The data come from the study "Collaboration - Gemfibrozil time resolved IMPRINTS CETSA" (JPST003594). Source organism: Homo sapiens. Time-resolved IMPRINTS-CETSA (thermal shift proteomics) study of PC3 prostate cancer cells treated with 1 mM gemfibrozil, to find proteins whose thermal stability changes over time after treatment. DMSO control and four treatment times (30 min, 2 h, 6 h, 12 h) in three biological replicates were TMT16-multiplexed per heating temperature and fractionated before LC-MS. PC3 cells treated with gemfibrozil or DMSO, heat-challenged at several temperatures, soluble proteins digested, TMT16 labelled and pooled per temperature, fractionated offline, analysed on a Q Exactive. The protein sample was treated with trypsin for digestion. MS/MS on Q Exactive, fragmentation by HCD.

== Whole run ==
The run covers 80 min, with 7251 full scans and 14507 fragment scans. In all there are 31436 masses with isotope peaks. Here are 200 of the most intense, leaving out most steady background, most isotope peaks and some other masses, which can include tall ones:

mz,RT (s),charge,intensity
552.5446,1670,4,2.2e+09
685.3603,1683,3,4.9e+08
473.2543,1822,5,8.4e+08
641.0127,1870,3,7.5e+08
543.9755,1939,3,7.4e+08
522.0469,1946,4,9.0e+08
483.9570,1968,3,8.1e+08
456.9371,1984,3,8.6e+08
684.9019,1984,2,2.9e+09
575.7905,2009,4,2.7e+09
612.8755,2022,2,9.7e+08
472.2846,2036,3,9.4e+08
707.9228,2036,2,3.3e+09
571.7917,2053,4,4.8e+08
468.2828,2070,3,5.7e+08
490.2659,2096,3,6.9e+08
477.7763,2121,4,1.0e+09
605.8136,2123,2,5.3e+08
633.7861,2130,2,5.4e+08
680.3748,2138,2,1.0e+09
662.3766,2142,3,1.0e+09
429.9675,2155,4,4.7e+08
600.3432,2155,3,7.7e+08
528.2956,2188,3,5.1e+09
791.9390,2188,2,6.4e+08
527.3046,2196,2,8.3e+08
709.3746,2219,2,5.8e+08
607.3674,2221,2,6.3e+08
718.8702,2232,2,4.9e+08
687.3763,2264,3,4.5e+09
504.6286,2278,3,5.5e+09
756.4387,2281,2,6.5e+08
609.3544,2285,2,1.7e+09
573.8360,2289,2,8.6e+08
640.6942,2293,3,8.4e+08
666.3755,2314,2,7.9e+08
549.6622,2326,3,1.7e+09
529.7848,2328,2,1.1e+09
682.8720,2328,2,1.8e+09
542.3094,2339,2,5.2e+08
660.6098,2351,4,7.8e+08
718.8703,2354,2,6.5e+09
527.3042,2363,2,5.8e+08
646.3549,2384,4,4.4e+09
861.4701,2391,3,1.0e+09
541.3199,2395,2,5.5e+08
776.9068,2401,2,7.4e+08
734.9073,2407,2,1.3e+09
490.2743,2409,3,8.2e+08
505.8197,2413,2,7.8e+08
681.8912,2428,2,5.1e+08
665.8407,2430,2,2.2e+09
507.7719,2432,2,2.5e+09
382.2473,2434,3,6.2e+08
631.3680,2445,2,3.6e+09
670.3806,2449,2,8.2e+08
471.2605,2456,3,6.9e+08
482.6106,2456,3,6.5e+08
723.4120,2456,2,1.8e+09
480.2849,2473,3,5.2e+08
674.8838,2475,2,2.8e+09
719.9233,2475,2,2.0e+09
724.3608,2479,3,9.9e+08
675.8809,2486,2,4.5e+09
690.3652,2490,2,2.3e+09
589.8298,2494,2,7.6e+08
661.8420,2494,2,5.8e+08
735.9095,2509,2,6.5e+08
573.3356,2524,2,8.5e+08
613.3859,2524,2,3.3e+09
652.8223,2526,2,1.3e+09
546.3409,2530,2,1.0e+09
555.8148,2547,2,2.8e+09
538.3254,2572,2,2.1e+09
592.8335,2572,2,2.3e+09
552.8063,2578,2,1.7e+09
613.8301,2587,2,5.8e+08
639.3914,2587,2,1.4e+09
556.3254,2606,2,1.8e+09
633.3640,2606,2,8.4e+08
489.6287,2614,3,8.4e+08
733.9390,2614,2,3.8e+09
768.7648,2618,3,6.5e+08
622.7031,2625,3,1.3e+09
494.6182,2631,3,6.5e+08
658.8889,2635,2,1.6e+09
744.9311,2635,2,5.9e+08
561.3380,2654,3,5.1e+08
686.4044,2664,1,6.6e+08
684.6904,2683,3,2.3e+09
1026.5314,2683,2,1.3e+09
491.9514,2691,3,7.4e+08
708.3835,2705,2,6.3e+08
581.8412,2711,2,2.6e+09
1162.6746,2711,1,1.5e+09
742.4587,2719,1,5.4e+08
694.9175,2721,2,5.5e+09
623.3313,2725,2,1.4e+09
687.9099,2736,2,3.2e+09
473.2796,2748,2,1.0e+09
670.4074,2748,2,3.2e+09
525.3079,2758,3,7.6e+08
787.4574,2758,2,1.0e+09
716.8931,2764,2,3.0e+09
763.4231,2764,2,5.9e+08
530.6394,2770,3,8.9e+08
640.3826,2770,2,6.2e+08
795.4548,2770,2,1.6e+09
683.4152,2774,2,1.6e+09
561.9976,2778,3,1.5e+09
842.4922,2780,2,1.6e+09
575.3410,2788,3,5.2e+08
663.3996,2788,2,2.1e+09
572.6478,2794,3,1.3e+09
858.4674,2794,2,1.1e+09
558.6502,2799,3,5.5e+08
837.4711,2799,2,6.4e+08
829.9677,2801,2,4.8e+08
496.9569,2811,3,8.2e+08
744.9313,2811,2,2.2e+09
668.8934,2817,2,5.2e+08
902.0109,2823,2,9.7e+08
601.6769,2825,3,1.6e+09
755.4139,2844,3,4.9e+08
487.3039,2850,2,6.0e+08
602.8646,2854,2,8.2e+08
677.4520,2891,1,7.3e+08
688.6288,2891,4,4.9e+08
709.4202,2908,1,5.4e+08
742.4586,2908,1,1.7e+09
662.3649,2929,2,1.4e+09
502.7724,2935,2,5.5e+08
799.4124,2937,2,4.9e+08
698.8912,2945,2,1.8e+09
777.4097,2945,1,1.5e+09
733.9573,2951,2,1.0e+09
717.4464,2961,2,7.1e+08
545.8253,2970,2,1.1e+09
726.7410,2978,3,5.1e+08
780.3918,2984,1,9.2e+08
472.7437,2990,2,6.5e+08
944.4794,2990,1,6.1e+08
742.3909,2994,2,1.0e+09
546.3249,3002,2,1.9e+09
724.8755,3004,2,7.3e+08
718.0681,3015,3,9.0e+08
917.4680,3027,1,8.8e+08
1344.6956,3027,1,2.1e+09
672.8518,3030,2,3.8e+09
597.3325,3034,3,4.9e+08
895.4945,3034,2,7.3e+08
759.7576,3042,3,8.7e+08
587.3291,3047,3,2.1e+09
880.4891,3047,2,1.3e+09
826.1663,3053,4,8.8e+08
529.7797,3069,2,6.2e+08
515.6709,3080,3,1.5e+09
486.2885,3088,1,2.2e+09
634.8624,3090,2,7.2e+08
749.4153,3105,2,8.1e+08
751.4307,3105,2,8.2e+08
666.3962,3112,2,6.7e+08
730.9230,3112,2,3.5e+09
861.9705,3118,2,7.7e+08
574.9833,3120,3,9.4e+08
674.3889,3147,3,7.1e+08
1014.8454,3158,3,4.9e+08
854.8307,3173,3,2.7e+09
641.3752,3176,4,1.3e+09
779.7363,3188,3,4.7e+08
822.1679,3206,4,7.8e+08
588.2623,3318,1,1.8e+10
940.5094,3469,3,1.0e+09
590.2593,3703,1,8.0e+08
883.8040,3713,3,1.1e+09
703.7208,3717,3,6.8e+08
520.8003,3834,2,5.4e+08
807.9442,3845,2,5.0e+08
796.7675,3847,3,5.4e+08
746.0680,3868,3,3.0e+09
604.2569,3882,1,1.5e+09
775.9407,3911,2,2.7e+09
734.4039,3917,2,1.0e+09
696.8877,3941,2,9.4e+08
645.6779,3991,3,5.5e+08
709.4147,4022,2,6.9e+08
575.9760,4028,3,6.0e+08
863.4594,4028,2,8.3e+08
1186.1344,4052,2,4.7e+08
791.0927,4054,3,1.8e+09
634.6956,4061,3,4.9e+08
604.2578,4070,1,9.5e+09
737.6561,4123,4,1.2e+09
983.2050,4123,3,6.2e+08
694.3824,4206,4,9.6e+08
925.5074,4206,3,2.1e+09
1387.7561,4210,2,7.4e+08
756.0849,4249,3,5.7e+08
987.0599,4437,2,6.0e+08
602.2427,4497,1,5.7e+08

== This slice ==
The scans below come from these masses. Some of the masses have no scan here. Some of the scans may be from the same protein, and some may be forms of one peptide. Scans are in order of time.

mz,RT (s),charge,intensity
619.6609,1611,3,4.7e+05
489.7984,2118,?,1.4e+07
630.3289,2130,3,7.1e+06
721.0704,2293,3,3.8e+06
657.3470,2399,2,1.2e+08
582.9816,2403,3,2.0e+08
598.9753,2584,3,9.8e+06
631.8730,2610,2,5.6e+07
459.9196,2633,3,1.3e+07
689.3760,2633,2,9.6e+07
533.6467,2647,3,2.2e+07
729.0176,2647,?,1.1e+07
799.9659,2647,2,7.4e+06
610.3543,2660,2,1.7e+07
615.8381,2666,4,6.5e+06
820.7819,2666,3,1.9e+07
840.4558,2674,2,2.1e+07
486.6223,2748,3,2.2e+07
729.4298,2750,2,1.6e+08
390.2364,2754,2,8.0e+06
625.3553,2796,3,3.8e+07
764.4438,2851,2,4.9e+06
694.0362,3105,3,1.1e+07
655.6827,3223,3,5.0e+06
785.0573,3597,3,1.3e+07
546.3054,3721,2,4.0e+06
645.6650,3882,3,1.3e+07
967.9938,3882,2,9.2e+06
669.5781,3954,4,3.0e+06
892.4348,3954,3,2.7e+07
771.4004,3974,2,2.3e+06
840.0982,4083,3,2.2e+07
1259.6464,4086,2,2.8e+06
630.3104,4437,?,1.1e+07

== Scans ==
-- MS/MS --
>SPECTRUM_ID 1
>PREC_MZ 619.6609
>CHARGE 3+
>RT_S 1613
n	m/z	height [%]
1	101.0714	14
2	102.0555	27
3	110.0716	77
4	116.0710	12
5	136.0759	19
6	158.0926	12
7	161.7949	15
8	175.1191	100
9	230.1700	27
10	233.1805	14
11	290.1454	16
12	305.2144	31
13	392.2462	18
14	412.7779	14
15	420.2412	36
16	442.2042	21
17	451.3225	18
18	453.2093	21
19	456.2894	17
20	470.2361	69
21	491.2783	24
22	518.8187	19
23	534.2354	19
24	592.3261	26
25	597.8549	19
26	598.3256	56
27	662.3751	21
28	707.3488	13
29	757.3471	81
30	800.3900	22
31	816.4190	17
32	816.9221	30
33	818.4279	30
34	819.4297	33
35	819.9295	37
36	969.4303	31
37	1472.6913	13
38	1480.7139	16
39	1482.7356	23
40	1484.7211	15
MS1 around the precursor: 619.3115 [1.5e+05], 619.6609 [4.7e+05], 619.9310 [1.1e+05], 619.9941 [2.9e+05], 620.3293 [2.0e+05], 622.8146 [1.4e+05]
Explained peaks: 102.06: imm. E | 158.09: y1-NH3 | 175.12: y1 | 290.15: y2 | 305.21: whole tag | 392.25: b1 | 412.78: b2^2 | 470.24: y4-CH4SO | 518.82: b4^2 | 534.24: y4 | 597.85: b6^2 | 598.33: parent-CH4SO^3 | 662.38: b7^2 | 757.35: y7-CH4SO | 969.43: y9-CH4SO
Candidate peptides:
* (tmtpro)-SK(tmtpro)PDSAEPM(ox)DR [98%]

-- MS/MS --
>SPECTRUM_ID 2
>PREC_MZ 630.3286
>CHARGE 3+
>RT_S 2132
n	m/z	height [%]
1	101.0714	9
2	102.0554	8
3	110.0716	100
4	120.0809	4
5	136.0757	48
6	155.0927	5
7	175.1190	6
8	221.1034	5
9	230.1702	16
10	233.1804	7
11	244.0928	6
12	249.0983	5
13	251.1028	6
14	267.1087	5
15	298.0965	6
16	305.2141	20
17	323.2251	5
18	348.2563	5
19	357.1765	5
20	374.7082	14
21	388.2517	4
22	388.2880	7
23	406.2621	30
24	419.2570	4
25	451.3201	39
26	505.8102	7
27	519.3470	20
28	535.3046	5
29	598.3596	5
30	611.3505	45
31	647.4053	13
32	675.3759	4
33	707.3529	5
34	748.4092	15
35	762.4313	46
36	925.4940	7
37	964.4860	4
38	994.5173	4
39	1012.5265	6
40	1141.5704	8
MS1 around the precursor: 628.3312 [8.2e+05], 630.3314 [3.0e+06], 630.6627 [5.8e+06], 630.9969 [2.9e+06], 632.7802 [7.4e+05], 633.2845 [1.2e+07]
Explained peaks: 101.07: imm. Q | 102.06: imm. E | 110.07: imm. H | 136.08: imm. Y | 244.09: int. QD | 249.10: int. EH-H2O | 251.10: int. YS | 267.11: int. EH | 298.10: int. HC(cam) | 305.21: whole tag | 357.18: int. LQD | 374.71: y3^2 | 406.26: b1 | 451.32: y1 | 519.35: b2 | 611.35: y2 | 647.41: b3 | 748.41: y3 | 762.43: b4 | 925.49: b5 | 964.49: y5 | 994.52: b6-H2O | 1012.53: b6 | 1141.57: b7
Candidate peptides:
* (tmtpro)-TLQDYSEHC(cam)K(tmtpro) [99%]

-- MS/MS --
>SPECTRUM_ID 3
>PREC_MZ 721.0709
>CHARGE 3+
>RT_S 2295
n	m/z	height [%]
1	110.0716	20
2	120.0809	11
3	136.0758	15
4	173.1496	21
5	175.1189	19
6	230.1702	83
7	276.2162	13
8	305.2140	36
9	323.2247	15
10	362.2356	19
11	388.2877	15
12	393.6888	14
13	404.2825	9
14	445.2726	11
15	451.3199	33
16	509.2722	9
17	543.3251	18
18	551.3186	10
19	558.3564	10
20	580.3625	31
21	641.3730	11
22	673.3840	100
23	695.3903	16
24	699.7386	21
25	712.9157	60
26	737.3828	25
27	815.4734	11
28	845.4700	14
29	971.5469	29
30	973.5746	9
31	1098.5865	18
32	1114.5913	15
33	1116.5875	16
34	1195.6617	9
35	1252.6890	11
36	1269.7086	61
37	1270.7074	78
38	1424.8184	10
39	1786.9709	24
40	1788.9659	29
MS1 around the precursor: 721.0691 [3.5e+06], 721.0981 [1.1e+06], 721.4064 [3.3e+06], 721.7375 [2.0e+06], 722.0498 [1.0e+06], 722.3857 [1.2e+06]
Explained peaks: 305.21: whole tag | 362.24: b1 | 445.27: b2-CH4SO | 451.32: y1 | 509.27: b2 | 558.36: b3-CH4SO | 580.36: y2 | 673.38: b4-CH4SO | 695.39: y3 | 699.74: parent-CH4SO^3 | 712.92: y7^2 | 737.38: b4 | 845.47: int. PAEK(tmtpro)D | 1424.82: y7
Candidate peptides:
* (tmtpro)-GM(ox)LDPAEK(tmtpro)DEK(tmtpro) [99%]

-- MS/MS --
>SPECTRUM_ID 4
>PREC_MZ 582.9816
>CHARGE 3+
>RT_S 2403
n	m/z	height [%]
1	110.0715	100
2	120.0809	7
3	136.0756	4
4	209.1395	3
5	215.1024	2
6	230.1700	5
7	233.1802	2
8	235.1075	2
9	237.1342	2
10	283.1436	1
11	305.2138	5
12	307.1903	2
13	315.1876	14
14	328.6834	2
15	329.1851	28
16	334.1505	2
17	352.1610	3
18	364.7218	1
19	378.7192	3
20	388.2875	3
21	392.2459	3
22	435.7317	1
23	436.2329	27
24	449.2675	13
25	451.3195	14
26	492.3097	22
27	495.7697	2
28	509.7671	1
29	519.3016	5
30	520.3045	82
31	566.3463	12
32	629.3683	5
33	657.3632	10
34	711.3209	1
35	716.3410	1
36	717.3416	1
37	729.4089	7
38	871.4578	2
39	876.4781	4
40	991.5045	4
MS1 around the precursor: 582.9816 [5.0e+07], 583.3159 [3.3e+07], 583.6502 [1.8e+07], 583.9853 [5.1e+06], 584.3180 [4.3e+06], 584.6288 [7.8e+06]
Explained peaks: 110.07: imm. H | 120.08: imm. F | 136.08: imm. Y | 209.14: int. HV-CO | 215.10: int. VD | 237.13: int. HV | 305.21: whole tag | 329.19: b4^2 | 352.16: int. HVD | 378.72: b5^2 | 392.25: b1 | 436.23: b6^2 | 449.27: b2 | 451.32: y1 | 492.31: a3 | 509.77: b7^2 | 520.30: b3 | 566.35: y2 | 629.37: a4 | 657.36: b4 | 729.41: y3 | 871.46: b6 | 876.48: y4 | 991.50: y5
Candidate peptides:
* (tmtpro)-SGAHVDFYDK(tmtpro) [99%]

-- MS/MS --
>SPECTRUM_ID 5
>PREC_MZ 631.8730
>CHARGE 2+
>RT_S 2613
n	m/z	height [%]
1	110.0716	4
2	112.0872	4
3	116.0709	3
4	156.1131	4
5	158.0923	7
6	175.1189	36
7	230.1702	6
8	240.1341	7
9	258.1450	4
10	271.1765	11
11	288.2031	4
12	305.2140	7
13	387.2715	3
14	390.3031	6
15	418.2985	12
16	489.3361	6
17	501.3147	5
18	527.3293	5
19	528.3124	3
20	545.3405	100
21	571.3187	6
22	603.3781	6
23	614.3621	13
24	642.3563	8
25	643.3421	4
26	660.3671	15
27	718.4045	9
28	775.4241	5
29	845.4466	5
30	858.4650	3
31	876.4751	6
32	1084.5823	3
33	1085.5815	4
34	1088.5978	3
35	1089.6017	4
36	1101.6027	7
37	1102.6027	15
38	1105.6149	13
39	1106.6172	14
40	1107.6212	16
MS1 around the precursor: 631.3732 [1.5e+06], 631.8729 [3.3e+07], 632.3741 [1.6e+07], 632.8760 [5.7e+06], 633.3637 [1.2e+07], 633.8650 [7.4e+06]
Explained peaks: 112.09: imm. R-NH3 | 158.09: y1-NH3 | 175.12: y1 | 240.13: int. GTV-H2O | 258.15: int. GTV | 271.18: y2-NH3 | 288.20: y2 | 305.21: whole tag | 387.27: y3 | 390.30: a1 | 418.30: b1 | 489.34: b2 | 527.33: y5-H2O | 528.31: y5-NH3 | 545.34: y5 | 603.38: b3 | 642.36: y6-H2O | 643.34: y6-NH3 | 660.37: y6 | 718.40: b4 | 775.42: b5 | 845.45: y8 | 858.47: b6-H2O | 876.48: b6
Candidate peptides:
* (tmtpro)-LANN(deam)GTVLR [99%]

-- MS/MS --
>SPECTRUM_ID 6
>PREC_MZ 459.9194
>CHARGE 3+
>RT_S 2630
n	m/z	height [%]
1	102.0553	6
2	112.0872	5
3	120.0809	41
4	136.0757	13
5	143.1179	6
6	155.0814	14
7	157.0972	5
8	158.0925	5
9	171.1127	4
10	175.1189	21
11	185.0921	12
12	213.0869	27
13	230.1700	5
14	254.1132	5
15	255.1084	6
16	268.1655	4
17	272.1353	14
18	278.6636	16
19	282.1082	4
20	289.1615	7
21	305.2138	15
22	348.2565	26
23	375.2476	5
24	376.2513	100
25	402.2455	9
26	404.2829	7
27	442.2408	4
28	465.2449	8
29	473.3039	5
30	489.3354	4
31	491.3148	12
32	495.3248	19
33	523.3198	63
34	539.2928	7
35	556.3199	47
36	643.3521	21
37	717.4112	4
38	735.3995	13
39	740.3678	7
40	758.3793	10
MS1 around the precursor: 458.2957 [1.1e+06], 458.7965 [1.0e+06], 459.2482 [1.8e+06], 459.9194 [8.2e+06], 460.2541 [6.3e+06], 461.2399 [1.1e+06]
Explained peaks: 112.09: imm. R-NH3 | 120.08: imm. F | 143.12: int. GL-CO | 155.08: int. PG | 157.10: int. SP-CO | 158.09: y1-NH3 | 171.11: int. GL | 175.12: y1 | 185.09: int. SP | 213.09: int. PD | 268.17: int. PGL | 272.14: y2-NH3 | 278.66: y5^2 | 289.16: y2 | 305.21: whole tag | 348.26: a1 | 376.25: b1 | 402.25: y3 | 442.24: y4-NH3 | 495.32: a2 | 523.32: b2 | 539.29: y5-NH3 | 556.32: y5 | 643.35: y6 | 735.40: b4 | 740.37: y7-H2O | 758.38: y7
Candidate peptides:
* (tmtpro)-AFPDSPGLNR [99%]

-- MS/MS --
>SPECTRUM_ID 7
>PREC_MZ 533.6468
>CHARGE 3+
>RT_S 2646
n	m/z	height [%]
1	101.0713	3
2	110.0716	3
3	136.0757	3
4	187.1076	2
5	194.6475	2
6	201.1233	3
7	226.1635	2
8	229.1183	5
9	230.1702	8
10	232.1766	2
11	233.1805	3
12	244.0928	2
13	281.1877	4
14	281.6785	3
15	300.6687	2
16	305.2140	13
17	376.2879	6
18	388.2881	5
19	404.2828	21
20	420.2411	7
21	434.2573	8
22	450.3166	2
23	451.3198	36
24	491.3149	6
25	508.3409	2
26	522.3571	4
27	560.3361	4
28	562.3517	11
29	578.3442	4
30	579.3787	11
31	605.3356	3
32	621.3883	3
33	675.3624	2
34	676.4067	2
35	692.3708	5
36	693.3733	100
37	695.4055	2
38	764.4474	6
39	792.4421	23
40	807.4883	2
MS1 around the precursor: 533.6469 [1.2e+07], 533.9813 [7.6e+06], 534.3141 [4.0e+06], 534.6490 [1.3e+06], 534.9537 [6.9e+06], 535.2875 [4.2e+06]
Explained peaks: 101.07: imm. Q | 201.12: int. ID-CO | 226.16: y1^2 | 229.12: int. ID | 244.09: int. DQ | 281.68: y2-NH3^2 | 305.21: whole tag | 376.29: a1 | 404.28: b1 | 451.32: y1 | 491.31: b2 | 560.34: b3-H2O | 562.35: y2-NH3 | 578.34: b3 | 579.38: y2 | 675.36: b4-H2O | 693.37: b4 | 764.45: a5 | 792.44: b5 | 807.49: y4
Candidate peptides:
* (tmtpro)-VSSDVIDQK(tmtpro) [99%]

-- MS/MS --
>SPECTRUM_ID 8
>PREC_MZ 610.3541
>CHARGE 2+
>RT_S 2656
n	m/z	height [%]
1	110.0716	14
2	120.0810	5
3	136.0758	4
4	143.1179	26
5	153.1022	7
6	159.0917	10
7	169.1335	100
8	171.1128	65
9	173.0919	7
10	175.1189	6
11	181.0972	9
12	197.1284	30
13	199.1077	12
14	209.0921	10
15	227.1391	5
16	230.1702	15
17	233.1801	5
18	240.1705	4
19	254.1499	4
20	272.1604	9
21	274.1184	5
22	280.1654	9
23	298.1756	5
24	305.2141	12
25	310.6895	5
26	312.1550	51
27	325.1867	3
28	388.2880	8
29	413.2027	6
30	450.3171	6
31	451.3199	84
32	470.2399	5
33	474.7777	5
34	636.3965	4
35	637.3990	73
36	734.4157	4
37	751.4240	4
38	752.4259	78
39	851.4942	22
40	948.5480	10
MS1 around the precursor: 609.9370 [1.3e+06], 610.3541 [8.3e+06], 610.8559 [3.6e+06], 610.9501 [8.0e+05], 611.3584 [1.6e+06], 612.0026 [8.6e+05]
Explained peaks: 143.12: a2 | 153.10: b2-H2O | 159.09: imm. W | 169.13: int. PV-CO | 171.11: b2 | 173.09: int. AT | 181.10: int. TP-H2O | 197.13: int. PV | 199.11: int. TP | 254.15: b3-H2O | 272.16: b3 | 280.17: int. TPV-H2O | 298.18: int. TPV | 305.21: whole tag | 312.16: int. PVD | 413.20: int. TPVD | 451.32: y1 | 474.78: y5^2 | 637.40: y2 | 734.42: y3-H2O | 752.43: y3 | 851.49: y4 | 948.55: y5
Candidate peptides:
* VATPVDWK(tmtpro) [99%]

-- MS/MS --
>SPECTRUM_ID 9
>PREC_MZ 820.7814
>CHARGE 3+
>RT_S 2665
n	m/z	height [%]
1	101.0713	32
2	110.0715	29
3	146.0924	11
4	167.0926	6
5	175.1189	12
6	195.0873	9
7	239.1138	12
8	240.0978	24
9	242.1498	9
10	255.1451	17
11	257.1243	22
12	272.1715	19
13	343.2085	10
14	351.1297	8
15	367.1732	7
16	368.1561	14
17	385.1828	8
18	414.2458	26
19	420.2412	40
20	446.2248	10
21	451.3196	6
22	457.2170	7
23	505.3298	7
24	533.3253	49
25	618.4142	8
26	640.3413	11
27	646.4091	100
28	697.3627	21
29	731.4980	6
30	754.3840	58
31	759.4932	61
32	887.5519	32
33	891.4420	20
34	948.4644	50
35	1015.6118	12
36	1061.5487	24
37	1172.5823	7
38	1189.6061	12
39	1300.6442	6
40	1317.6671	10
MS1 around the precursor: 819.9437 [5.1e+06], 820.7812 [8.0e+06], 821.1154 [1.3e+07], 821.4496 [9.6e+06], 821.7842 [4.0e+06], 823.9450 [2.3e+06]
Explained peaks: 101.07: imm. Q | 110.07: imm. H | 167.09: int. GH-CO | 175.12: y1 | 195.09: int. GH | 242.15: int. LQ | 255.15: y2-NH3 | 257.12: int. QQ | 272.17: y2 | 343.21: y3 | 385.18: int. QQQ | 414.25: y4 | 420.24: b1 | 446.22: y9^2 | 505.33: a2 | 533.33: b2 | 618.41: a3 | 640.34: y6 | 646.41: b3 | 697.36: y7 | 731.50: a4 | 754.38: y8 | 759.49: b4 | 887.55: b5 | 891.44: y9 | 948.46: y10 | 1015.61: b6 | 1061.55: y11 | 1172.58: y12-NH3 | 1189.61: y12 | 1300.64: y13-NH3 | 1317.67: y13
Candidate peptides:
* (tmtpro)-DILLQQQQQLGHGGPEAAPR [99%]

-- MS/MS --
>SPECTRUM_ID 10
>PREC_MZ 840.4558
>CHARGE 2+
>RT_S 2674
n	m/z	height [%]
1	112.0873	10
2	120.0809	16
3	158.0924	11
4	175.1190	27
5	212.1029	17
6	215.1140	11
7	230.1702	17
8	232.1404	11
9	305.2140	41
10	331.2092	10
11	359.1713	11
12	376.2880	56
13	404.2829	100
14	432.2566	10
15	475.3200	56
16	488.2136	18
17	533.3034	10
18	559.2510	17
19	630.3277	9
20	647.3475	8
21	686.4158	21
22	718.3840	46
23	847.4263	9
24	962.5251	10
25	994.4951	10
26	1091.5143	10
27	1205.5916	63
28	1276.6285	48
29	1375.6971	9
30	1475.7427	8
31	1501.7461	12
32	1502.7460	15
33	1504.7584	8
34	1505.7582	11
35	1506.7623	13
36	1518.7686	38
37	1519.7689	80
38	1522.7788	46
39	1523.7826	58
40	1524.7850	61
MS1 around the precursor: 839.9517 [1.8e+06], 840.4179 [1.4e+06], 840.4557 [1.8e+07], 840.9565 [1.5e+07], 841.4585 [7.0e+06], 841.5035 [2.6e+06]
Explained peaks: 112.09: imm. R-NH3 | 120.08: imm. F | 158.09: y1-NH3 | 175.12: y1 | 212.10: int. PN | 215.11: y2-NH3 | 232.14: y2 | 305.21: whole tag | 331.21: y3 | 359.17: int. PNF | 376.29: a1 | 404.28: b1 | 432.26: y4 | 475.32: b2 | 488.21: int. PNFE | 533.30: y5 | 559.25: int. PNFEA | 647.35: y6 | 686.42: b4 | 718.38: y7 | 847.43: y8 | 962.53: b6 | 994.50: y9 | 1091.51: y10-NH3 | 1205.59: y11 | 1276.63: y12
Candidate peptides:
* (tmtpro)-VAPNFEANTTVGR [99%]

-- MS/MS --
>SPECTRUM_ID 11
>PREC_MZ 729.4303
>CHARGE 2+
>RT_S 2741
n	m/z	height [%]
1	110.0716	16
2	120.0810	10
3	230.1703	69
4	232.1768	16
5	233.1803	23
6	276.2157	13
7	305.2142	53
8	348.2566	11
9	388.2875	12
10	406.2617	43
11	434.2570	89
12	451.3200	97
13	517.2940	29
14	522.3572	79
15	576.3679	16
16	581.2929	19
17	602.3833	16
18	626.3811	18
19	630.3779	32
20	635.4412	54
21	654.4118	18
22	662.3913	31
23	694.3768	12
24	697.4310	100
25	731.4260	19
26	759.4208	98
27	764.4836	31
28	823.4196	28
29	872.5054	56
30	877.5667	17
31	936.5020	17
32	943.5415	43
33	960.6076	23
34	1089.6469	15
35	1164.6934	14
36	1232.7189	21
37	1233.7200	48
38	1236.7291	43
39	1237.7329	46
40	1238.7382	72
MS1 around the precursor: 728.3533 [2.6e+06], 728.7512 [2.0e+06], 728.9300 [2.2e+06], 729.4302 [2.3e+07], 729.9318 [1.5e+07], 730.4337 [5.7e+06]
Explained peaks: 305.21: whole tag | 406.26: a1 | 434.26: b1 | 451.32: y1 | 517.29: b2-CH4SO | 522.36: y2 | 581.29: b2 | 630.38: b3-CH4SO | 635.44: y3 | 694.38: b3 | 697.43: parent-CH4SO^2 | 759.42: b4-CH4SO | 764.48: y4 | 823.42: b4 | 872.51: b5-CH4SO | 877.57: y5 | 936.50: b5 | 943.54: b6-CH4SO | 960.61: y6-CH4SO
Candidate peptides:
* (tmtpro)-EM(ox)LELAK(tmtpro) [99%]

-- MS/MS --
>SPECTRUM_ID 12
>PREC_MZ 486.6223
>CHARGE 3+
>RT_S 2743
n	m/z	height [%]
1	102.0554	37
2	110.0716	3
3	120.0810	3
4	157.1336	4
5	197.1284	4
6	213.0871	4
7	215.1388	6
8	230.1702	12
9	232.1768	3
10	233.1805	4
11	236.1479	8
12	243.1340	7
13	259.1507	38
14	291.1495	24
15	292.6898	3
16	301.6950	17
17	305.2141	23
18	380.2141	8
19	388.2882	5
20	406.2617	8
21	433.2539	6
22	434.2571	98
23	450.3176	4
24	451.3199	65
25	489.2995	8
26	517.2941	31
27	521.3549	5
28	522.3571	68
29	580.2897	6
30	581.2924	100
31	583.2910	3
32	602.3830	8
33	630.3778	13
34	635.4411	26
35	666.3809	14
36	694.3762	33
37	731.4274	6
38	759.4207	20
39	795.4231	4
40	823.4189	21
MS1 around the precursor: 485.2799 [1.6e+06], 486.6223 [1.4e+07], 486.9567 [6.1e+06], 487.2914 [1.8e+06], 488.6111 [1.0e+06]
The same neutral mass as scan 11, in a different charge state and at about the same time. The peaks in common include that scan's b1, b2, b3, b4, y1, y2 and y3.
Explained peaks: 102.06: imm. E | 215.14: int. LE-CO | 243.13: int. LE | 305.21: whole tag | 406.26: a1 | 434.26: b1 | 451.32: y1 | 517.29: b2-CH4SO | 522.36: y2 | 581.29: b2 | 630.38: b3-CH4SO | 635.44: y3 | 666.38: a3 | 694.38: b3 | 759.42: b4-CH4SO | 795.42: a4 | 823.42: b4
Candidate peptides:
* (tmtpro)-EM(ox)LELAK(tmtpro) [99%]

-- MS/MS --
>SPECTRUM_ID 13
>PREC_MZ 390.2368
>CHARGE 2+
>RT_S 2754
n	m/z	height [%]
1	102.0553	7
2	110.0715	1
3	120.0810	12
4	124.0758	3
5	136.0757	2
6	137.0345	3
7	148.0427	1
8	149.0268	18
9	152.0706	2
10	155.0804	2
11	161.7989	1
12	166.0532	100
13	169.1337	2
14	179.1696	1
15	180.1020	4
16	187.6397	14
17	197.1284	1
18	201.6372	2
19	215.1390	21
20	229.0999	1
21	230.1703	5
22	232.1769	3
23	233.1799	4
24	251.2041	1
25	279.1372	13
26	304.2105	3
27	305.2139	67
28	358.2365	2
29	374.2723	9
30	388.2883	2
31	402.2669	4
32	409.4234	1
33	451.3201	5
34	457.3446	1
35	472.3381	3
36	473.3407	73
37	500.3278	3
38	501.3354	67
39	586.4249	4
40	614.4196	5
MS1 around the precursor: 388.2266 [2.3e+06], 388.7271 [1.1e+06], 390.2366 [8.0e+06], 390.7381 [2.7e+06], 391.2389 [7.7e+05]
Explained peaks: -
Candidate peptides: no peptide assigned

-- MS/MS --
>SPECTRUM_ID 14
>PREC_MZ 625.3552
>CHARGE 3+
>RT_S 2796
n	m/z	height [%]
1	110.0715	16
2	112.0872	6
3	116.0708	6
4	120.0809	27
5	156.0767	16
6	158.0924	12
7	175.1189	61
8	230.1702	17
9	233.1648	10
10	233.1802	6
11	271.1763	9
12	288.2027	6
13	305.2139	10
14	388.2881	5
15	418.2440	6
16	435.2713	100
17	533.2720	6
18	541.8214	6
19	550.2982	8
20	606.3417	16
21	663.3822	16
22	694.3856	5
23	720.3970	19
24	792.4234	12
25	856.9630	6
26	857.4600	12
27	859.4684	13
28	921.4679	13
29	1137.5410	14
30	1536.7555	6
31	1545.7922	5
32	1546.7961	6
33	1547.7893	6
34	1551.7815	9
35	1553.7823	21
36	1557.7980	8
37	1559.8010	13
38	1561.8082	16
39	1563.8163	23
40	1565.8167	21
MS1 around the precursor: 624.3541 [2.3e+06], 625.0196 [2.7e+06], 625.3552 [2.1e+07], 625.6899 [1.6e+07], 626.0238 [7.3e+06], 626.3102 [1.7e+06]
Explained peaks: 112.09: imm. R-NH3 | 120.08: imm. F | 158.09: y1-NH3 | 175.12: y1 | 271.18: y2-NH3 | 288.20: y2 | 305.21: whole tag | 418.24: y3-NH3 | 435.27: y3 | 533.27: y4-NH3 | 541.82: b4^2 | 550.30: y4 | 606.34: b5^2 | 663.38: y5 | 720.40: b7^2 | 792.42: y6 | 921.47: y7 | 1137.54: y9
Candidate peptides:
* (tmtpro)-K(tmtpro)SEEEIDFLR [99%]

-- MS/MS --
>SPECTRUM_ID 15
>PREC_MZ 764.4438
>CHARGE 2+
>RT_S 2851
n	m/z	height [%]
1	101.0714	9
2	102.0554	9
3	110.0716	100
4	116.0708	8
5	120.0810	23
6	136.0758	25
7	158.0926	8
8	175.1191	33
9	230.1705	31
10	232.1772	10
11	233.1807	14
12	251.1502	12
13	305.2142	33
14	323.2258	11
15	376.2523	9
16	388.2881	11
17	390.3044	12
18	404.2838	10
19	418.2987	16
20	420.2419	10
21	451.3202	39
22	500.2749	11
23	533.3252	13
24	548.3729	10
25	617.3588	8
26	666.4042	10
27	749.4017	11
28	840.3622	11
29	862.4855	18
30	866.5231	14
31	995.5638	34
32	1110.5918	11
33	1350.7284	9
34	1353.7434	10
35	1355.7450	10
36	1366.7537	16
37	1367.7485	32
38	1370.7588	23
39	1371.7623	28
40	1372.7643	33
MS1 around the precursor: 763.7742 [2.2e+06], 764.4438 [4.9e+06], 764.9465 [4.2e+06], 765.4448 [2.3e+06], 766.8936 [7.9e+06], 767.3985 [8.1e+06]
Explained peaks: 101.07: imm. Q | 102.06: imm. E | 110.07: imm. H | 158.09: y1-NH3 | 175.12: y1 | 251.15: int. IH | 305.21: whole tag | 390.30: a1 | 418.30: b1 | 500.27: b6^2 | 533.33: b2 | 666.40: y5 | 749.40: b4 | 862.49: b5 | 866.52: y7 | 995.56: y8 | 1110.59: y9
Candidate peptides:
* (tmtpro)-IDESIHLQLR [99%]

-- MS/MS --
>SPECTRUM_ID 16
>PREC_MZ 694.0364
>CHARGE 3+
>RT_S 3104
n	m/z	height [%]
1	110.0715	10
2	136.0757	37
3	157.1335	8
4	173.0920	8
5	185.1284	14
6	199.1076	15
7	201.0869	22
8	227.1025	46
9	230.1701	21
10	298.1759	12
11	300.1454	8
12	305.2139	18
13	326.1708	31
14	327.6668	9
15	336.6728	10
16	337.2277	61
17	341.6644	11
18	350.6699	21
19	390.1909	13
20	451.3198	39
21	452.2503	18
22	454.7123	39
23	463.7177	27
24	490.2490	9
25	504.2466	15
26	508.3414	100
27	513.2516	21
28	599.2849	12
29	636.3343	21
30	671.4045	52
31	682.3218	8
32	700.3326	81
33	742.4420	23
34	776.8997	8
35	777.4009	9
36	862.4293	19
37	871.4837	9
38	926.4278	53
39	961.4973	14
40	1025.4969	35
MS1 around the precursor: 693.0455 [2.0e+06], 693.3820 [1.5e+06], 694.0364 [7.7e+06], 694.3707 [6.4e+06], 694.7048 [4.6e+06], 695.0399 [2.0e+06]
Explained peaks: 136.08: imm. Y | 157.13: int. LA-CO | 173.09: int. AE-CO | 185.13: int. LA | 199.11: int. TP | 201.09: int. AE | 227.10: int. PE | 305.21: whole tag | 326.17: int. PEV | 451.32: y1 | 452.25: b1 | 508.34: y2 | 599.28: b2 | 636.33: b3-CH4SO | 671.40: y3 | 682.32: b3-H2O | 700.33: b3 | 742.44: y4 | 862.43: b5-CH4SO | 871.48: y5 | 926.43: b5 | 961.50: b6-CH4SO | 1025.50: b6
Candidate peptides:
* (tmtpro)-M(ox)M(ox)TPEVLAEAYGK(tmtpro) [99%]

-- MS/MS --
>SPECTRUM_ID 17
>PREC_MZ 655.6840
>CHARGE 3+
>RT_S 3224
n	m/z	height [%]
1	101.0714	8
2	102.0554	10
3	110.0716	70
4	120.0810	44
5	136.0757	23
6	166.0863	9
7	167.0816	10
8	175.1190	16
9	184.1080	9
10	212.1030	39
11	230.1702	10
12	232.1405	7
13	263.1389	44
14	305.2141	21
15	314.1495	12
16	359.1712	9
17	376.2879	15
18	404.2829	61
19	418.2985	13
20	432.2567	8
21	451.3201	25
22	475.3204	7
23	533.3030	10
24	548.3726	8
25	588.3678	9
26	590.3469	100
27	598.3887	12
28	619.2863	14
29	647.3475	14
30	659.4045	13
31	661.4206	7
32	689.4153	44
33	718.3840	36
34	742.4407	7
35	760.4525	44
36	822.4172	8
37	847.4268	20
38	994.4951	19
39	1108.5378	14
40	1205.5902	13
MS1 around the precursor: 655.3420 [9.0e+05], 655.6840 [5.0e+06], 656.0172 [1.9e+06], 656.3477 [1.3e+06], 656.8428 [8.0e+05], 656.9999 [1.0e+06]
Relative to scan 10, this peptide measures about 285.13 Da heavier. The peaks in common include that scan's y2, y4, y5, y6, y7, y8, y9 and y11. Moved by the same mass: that scan's b1 to 689.42 (b4 here), b2 to 760.45 (b5 here).
Explained peaks: 102.06: imm. E | 120.08: imm. F | 175.12: y1 | 184.11: int. PN-CO | 212.10: int. PN | 232.14: y2 | 305.21: whole tag | 359.17: int. PNF | 418.30: b1 | 432.26: y4 | 475.32: b2 | 533.30: y5 | 590.35: b3 | 647.35: y6 | 661.42: a4 | 689.42: b4 | 718.38: y7 | 742.44: b5-H2O | 760.45: b5 | 847.43: y8 | 994.50: y9 | 1108.54: y10 | 1205.59: y11
Candidate peptides:
* (tmtpro)-LGDVAPNFEANTTVGR [99%]

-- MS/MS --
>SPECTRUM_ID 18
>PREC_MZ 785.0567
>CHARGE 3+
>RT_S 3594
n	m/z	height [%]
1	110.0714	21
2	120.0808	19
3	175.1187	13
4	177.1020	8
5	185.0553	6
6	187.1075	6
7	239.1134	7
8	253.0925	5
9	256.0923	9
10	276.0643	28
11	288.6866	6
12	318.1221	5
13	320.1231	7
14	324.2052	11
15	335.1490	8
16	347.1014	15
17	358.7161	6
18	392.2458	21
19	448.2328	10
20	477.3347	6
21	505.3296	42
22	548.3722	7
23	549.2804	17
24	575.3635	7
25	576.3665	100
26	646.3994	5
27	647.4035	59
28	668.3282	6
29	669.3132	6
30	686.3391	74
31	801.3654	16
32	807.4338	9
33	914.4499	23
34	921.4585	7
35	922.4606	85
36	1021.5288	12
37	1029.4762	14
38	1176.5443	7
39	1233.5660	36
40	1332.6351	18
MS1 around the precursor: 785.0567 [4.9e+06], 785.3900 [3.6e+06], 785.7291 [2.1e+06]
Explained peaks: 110.07: imm. H | 120.08: imm. F | 175.12: y1 | 239.11: int. HT | 253.09: int. DH | 276.06: int. C(cam)D | 318.12: y2-NH3 | 320.12: int. GFD | 335.15: y2 | 347.10: int. AC(cam)D | 392.25: b1 | 448.23: y3 | 477.33: a2 | 505.33: b2 | 548.37: a3 | 549.28: y4 | 576.37: b3 | 647.40: b4 | 668.33: y5-H2O | 669.31: y5-NH3 | 686.34: y5 | 801.37: y6 | 807.43: b5 | 914.45: y7 | 922.46: b6 | 1021.53: b7 | 1029.48: y8 | 1176.54: y9 | 1233.57: y10 | 1332.64: y11
Candidate peptides:
* (tmtpro)-SLAAC(cam)DVVGFDLDHTLC(cam)R [99%]

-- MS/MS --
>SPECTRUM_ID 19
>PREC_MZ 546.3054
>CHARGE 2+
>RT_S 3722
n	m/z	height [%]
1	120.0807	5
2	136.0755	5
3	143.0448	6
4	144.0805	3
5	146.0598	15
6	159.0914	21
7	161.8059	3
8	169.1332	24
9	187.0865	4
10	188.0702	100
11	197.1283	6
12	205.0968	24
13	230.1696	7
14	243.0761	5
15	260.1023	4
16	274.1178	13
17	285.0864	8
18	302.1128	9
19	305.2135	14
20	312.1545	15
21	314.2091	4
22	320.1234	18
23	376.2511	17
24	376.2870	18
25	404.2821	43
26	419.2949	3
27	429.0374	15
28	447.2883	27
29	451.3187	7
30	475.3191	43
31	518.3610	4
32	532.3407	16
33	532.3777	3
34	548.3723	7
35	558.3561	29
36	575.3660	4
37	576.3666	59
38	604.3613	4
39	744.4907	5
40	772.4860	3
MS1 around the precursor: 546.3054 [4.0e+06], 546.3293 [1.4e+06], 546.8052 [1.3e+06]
Explained peaks: 159.09: imm. W | 169.13: int. PV-CO | 187.09: y1-H2O | 197.13: int. PV | 205.10: y1 | 302.11: y2-H2O | 305.21: whole tag | 312.15: int. PVD | 320.12: y2 | 376.29: a1 | 404.28: b1 | 475.32: b2 | 548.37: a3 | 558.36: b3-H2O | 576.37: b3 | 744.49: a5 | 772.49: b5
Candidate peptides:
* (tmtpro)-VATPVDW [98%]

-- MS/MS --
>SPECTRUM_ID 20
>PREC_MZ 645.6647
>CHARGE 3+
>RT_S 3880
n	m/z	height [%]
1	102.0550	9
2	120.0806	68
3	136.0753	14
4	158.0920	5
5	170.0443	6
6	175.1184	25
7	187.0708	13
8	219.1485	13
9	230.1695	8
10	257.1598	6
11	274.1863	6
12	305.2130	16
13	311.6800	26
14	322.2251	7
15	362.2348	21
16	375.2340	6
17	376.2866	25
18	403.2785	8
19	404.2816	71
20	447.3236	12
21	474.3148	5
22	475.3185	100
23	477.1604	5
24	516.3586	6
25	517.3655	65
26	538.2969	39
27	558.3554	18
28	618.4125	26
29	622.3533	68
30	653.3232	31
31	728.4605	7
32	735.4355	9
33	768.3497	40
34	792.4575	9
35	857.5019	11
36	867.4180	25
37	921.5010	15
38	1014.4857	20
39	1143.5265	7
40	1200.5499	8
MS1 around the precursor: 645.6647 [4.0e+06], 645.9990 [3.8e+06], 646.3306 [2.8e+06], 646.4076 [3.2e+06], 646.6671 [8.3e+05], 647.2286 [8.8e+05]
Explained peaks: 102.06: imm. E | 120.08: imm. F | 136.08: imm. Y | 158.09: y1-NH3 | 175.12: y1 | 187.07: int. GE | 257.16: y2-NH3 | 274.19: y2 | 305.21: whole tag | 362.23: b1 | 375.23: y3 | 447.32: a2 | 475.32: b2 | 538.30: y4 | 558.36: b3-CH4SO | 622.35: b3 | 653.32: y5 | 728.46: b5-CH4SO | 735.44: b4 | 768.35: y6 | 792.46: b5 | 857.50: b6-CH4SO | 867.42: y7 | 921.50: b6 | 1014.49: y8 | 1143.53: y9 | 1200.55: y10
Candidate peptides:
* (tmtpro)-GLM(ox)LGEFVDDYTVR [99%]

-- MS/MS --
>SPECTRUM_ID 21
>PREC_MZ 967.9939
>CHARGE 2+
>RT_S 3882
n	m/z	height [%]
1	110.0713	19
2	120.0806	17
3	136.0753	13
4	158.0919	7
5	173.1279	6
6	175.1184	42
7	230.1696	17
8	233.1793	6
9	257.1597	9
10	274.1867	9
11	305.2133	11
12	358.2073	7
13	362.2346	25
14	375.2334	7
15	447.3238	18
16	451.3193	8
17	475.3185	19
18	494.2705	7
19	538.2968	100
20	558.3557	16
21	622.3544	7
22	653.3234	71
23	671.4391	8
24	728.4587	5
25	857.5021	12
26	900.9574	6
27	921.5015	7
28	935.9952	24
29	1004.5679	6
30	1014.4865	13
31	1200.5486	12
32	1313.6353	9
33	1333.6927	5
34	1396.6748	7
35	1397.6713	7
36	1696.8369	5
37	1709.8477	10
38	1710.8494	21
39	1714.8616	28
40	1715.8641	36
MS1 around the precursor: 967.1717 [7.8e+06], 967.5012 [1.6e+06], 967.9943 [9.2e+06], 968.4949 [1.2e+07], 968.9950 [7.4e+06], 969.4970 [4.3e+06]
The same neutral mass as scan 20, in a different charge state and at about the same time. The peaks in common include scan 20's b6, y1, y2, y3, y4, y5, y8 and y10.
Explained peaks: 120.08: imm. F | 136.08: imm. Y | 158.09: y1-NH3 | 175.12: y1 | 257.16: y2-NH3 | 274.19: y2 | 305.21: whole tag | 358.21: y3-NH3 | 362.23: b1 | 375.23: y3 | 447.32: a2 | 475.32: b2 | 538.30: y4 | 558.36: b3-CH4SO | 622.35: b3 | 653.32: y5 | 671.44: b4-CH4SO | 728.46: b5-CH4SO | 857.50: b6-CH4SO | 921.50: b6 | 936.00: parent-CH4SO^2 | 1004.57: b7-CH4SO | 1014.49: y8 | 1200.55: y10 | 1313.64: y11 | 1333.69: b10-CH4SO | 1396.67: y12-CH4SO | 1397.67: y12-CH4SO iso1
Candidate peptides:
* (tmtpro)-GLM(ox)LGEFVDDYTVR [99%]

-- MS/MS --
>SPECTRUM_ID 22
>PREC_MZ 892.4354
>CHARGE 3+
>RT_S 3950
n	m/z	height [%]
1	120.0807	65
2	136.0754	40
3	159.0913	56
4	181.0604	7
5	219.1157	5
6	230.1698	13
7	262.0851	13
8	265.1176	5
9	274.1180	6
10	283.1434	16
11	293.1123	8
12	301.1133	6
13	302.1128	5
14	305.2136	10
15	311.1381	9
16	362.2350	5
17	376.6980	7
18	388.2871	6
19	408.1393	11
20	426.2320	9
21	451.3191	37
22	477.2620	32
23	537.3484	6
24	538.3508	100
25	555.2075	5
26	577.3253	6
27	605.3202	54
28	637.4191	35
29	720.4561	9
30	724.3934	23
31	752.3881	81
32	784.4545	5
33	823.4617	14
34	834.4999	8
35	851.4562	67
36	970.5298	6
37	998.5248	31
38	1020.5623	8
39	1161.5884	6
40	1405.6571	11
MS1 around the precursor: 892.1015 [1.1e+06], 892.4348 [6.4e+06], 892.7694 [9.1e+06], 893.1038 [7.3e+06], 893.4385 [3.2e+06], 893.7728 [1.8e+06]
Explained peaks: 120.08: imm. F | 136.08: imm. Y | 159.09: imm. W | 262.09: int. NM(ox) | 265.12: int. YE-CO | 274.12: int. DW-CO | 283.14: int. FY-CO | 293.11: int. YE | 301.11: int. GEN | 302.11: int. DW | 305.21: whole tag | 311.14: int. FY | 362.24: b1 | 408.14: int. YED | 451.32: y1 | 477.26: b2 | 538.35: y2 | 555.21: int. FYED | 577.33: a3 | 605.32: b3 | 637.42: y3 | 720.46: y4-CH4SO | 724.39: a4 | 752.39: b4 | 784.45: y4 | 823.46: a5 | 834.50: y5-CH4SO | 851.46: b5 | 970.53: a6 | 998.52: b6 | 1020.56: y7-CH4SO | 1161.59: b7 | 1405.66: b9
Candidate peptides:
* (tmtpro)-GDQFVFYEDWGENM(ox)VSK(tmtpro) [99%]

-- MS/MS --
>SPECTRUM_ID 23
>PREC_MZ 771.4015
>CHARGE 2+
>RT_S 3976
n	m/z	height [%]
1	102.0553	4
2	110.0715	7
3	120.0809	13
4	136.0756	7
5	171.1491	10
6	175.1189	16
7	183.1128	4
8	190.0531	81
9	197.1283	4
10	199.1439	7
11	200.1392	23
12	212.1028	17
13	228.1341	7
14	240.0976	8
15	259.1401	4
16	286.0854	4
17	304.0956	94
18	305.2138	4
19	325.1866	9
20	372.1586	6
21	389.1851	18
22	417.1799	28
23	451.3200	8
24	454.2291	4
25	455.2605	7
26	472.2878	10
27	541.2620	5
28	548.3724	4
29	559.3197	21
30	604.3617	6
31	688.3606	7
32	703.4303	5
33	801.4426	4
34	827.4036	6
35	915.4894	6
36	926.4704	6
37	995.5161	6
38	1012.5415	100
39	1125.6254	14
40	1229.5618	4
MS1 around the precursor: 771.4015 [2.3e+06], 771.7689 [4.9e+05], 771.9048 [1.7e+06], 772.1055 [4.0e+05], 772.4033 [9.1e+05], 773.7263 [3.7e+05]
Explained peaks: 102.06: imm. E | 175.12: y1 | 190.05: b1 | 197.13: int. PV | 200.14: int. NL-CO | 212.10: int. PN | 228.13: int. NL | 240.10: b2-CH4SO | 259.14: y2-NH3 | 286.09: b2-H2O | 304.10: b2 | 325.19: int. LPN | 389.19: a3 | 417.18: b3 | 454.23: int. PNIE | 455.26: y4-NH3 | 472.29: y4 | 541.26: int. PNIES | 559.32: y5 | 688.36: y6 | 801.44: y7 | 915.49: y8 | 995.52: y9-NH3 | 1012.54: y9 | 1125.63: y10
Candidate peptides:
* (ac)-M(ox)NLLPNIESPVTR [99%]

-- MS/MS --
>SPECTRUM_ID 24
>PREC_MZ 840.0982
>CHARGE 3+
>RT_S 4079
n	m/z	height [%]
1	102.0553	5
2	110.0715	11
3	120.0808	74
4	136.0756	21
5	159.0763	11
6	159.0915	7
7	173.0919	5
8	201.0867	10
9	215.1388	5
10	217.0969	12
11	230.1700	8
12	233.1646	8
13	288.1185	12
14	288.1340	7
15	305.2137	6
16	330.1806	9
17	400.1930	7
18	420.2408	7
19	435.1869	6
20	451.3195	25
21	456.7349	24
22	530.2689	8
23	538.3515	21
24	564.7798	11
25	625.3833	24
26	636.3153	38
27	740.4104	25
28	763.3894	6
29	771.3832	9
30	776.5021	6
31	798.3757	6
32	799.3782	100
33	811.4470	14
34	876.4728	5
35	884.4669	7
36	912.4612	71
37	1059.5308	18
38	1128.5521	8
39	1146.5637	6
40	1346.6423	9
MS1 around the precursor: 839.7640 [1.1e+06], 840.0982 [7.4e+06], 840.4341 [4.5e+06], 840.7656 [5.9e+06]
Explained peaks: 102.06: imm. E | 120.08: imm. F | 136.08: imm. Y | 159.08: int. SA | 173.09: int. TA | 201.09: int. AE | 215.14: int. IT | 288.12: int. SAE | 305.21: whole tag | 420.24: b1 | 435.19: int. FSAE | 451.32: y1 | 538.35: y2 | 625.38: y3 | 636.32: b3 | 740.41: y4 | 771.38: a4 | 799.38: b4 | 811.45: y5 | 884.47: a5 | 912.46: b5 | 1059.53: b6 | 1128.55: b7-H2O | 1146.56: b7 | 1346.64: b9
Candidate peptides:
* (tmtpro)-DSEYIFSAEFITADSSK(tmtpro) [99%]

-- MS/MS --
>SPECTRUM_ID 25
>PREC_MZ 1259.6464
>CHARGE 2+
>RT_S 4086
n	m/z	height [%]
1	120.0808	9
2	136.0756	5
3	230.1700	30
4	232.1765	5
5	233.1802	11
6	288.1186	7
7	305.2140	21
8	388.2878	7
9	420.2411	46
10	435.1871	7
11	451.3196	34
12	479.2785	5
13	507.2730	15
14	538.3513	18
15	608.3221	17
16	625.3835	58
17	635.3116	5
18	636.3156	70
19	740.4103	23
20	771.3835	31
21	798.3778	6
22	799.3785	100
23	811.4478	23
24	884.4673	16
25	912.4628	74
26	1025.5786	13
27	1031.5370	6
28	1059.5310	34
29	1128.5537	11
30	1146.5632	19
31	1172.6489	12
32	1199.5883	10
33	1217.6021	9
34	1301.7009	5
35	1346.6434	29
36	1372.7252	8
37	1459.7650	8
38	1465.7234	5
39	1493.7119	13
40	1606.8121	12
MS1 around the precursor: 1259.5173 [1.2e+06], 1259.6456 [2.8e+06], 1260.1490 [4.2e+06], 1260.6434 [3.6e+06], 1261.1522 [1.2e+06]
Same neutral mass as scan 24, at another charge and at about the same time. Recurring here: that scan's b6, b7, b9, y1, y2, y3, y4 and y5.
Explained peaks: 120.08: imm. F | 136.08: imm. Y | 288.12: int. SAE | 305.21: whole tag | 420.24: b1 | 435.19: int. FSAE | 451.32: y1 | 479.28: a2 | 507.27: b2 | 538.35: y2 | 608.32: a3 | 625.38: y3 | 636.32: b3 | 740.41: y4 | 771.38: a4 | 799.38: b4 | 811.45: y5 | 884.47: a5 | 912.46: b5 | 1025.58: y7 | 1031.54: a6 | 1059.53: b6 | 1128.55: b7-H2O | 1146.56: b7 | 1172.65: y8 | 1199.59: b8-H2O | 1217.60: b8 | 1301.70: y9 | 1346.64: b9 | 1372.73: y10 | 1459.77: y11 | 1465.72: a10 | 1493.71: b10
Candidate peptides:
* (tmtpro)-DSEYIFSAEFITADSSK(tmtpro) [99%]

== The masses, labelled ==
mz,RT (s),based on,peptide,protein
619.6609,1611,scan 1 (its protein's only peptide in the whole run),(tmtpro)-SK(tmtpro)PDSAEPM(ox)DR,MET (rests on one peptide)
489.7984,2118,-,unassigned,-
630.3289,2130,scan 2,(tmtpro)-TLQDYSEHC(cam)K(tmtpro),PSMD14
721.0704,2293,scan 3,(tmtpro)-GM(ox)LDPAEK(tmtpro)DEK(tmtpro),PRDX6
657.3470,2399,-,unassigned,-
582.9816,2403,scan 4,(tmtpro)-SGAHVDFYDK(tmtpro),SPR
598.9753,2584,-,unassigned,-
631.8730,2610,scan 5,(tmtpro)-LANN(deam)GTVLR,NT5DC1
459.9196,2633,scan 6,(tmtpro)-AFPDSPGLNR,SPR
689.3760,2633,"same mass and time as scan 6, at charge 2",(tmtpro)-AFPDSPGLNR,SPR
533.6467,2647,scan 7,(tmtpro)-VSSDVIDQK(tmtpro),EIF3L
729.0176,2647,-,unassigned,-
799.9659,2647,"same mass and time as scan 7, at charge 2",(tmtpro)-VSSDVIDQK(tmtpro),EIF3L
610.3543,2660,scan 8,VATPVDWK(tmtpro),PRDX6
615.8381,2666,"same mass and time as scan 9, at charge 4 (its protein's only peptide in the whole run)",(tmtpro)-DILLQQQQQLGHGGPEAAPR,IRF2BP2 (rests on one peptide)
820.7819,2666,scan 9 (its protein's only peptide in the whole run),(tmtpro)-DILLQQQQQLGHGGPEAAPR,IRF2BP2 (rests on one peptide)
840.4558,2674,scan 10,(tmtpro)-VAPNFEANTTVGR,PRDX6
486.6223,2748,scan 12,(tmtpro)-EM(ox)LELAK(tmtpro),PSMD14
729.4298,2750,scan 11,(tmtpro)-EM(ox)LELAK(tmtpro),PSMD14
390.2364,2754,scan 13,unassigned,-
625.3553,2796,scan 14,(tmtpro)-K(tmtpro)SEEEIDFLR,EIF3L
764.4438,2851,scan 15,(tmtpro)-IDESIHLQLR,EIF3L
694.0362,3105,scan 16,(tmtpro)-M(ox)M(ox)TPEVLAEAYGK(tmtpro),NT5DC1
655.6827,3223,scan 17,(tmtpro)-LGDVAPNFEANTTVGR,PRDX6
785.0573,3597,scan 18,(tmtpro)-SLAAC(cam)DVVGFDLDHTLC(cam)R,NT5DC1
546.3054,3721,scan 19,(tmtpro)-VATPVDW,PRDX6
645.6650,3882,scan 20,(tmtpro)-GLM(ox)LGEFVDDYTVR,PSMD14
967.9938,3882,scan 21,(tmtpro)-GLM(ox)LGEFVDDYTVR,PSMD14
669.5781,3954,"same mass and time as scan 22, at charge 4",(tmtpro)-GDQFVFYEDWGENM(ox)VSK(tmtpro),APEH
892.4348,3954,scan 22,(tmtpro)-GDQFVFYEDWGENM(ox)VSK(tmtpro),APEH
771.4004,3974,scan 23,(ac)-M(ox)NLLPNIESPVTR,PSMC3
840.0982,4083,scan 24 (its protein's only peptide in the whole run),(tmtpro)-DSEYIFSAEFITADSSK(tmtpro),RNMT (rests on one peptide)
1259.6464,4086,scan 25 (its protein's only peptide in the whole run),(tmtpro)-DSEYIFSAEFITADSSK(tmtpro),RNMT (rests on one peptide)
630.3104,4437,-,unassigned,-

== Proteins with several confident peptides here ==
- Scans 2, 11, 12, 20 and 21: 3 peptides of 26S proteasome non-ATPase regulatory subunit 14 (PSMD14, O00487). These scans cover residues 55-68, 230-239 and 247-253 of its 310 residues.
- Scans 3, 8, 10, 17 and 19: 5 peptides of Peroxiredoxin-6 (PRDX6, P30041). These scans cover residues 7-22, 115-125 and 175-182 of its 224 residues.
- Scans 4 and 6: 2 peptides of Sepiapterin reductase (SPR, P35270). These scans cover residues 141-150 and 252-261 of its 261 residues.
- Scans 5, 16 and 18: 3 peptides of 5'-nucleotidase domain-containing protein 1 (NT5DC1, Q5TFE4). These scans cover residues 6-23, 78-86 and 93-105 of its 455 residues.
- Scans 7, 14 and 15: 3 peptides of Eukaryotic translation initiation factor 3 subunit L (EIF3L, Q9Y262). These scans cover residues 79-87, 207-216 and 382-391 of its 564 residues.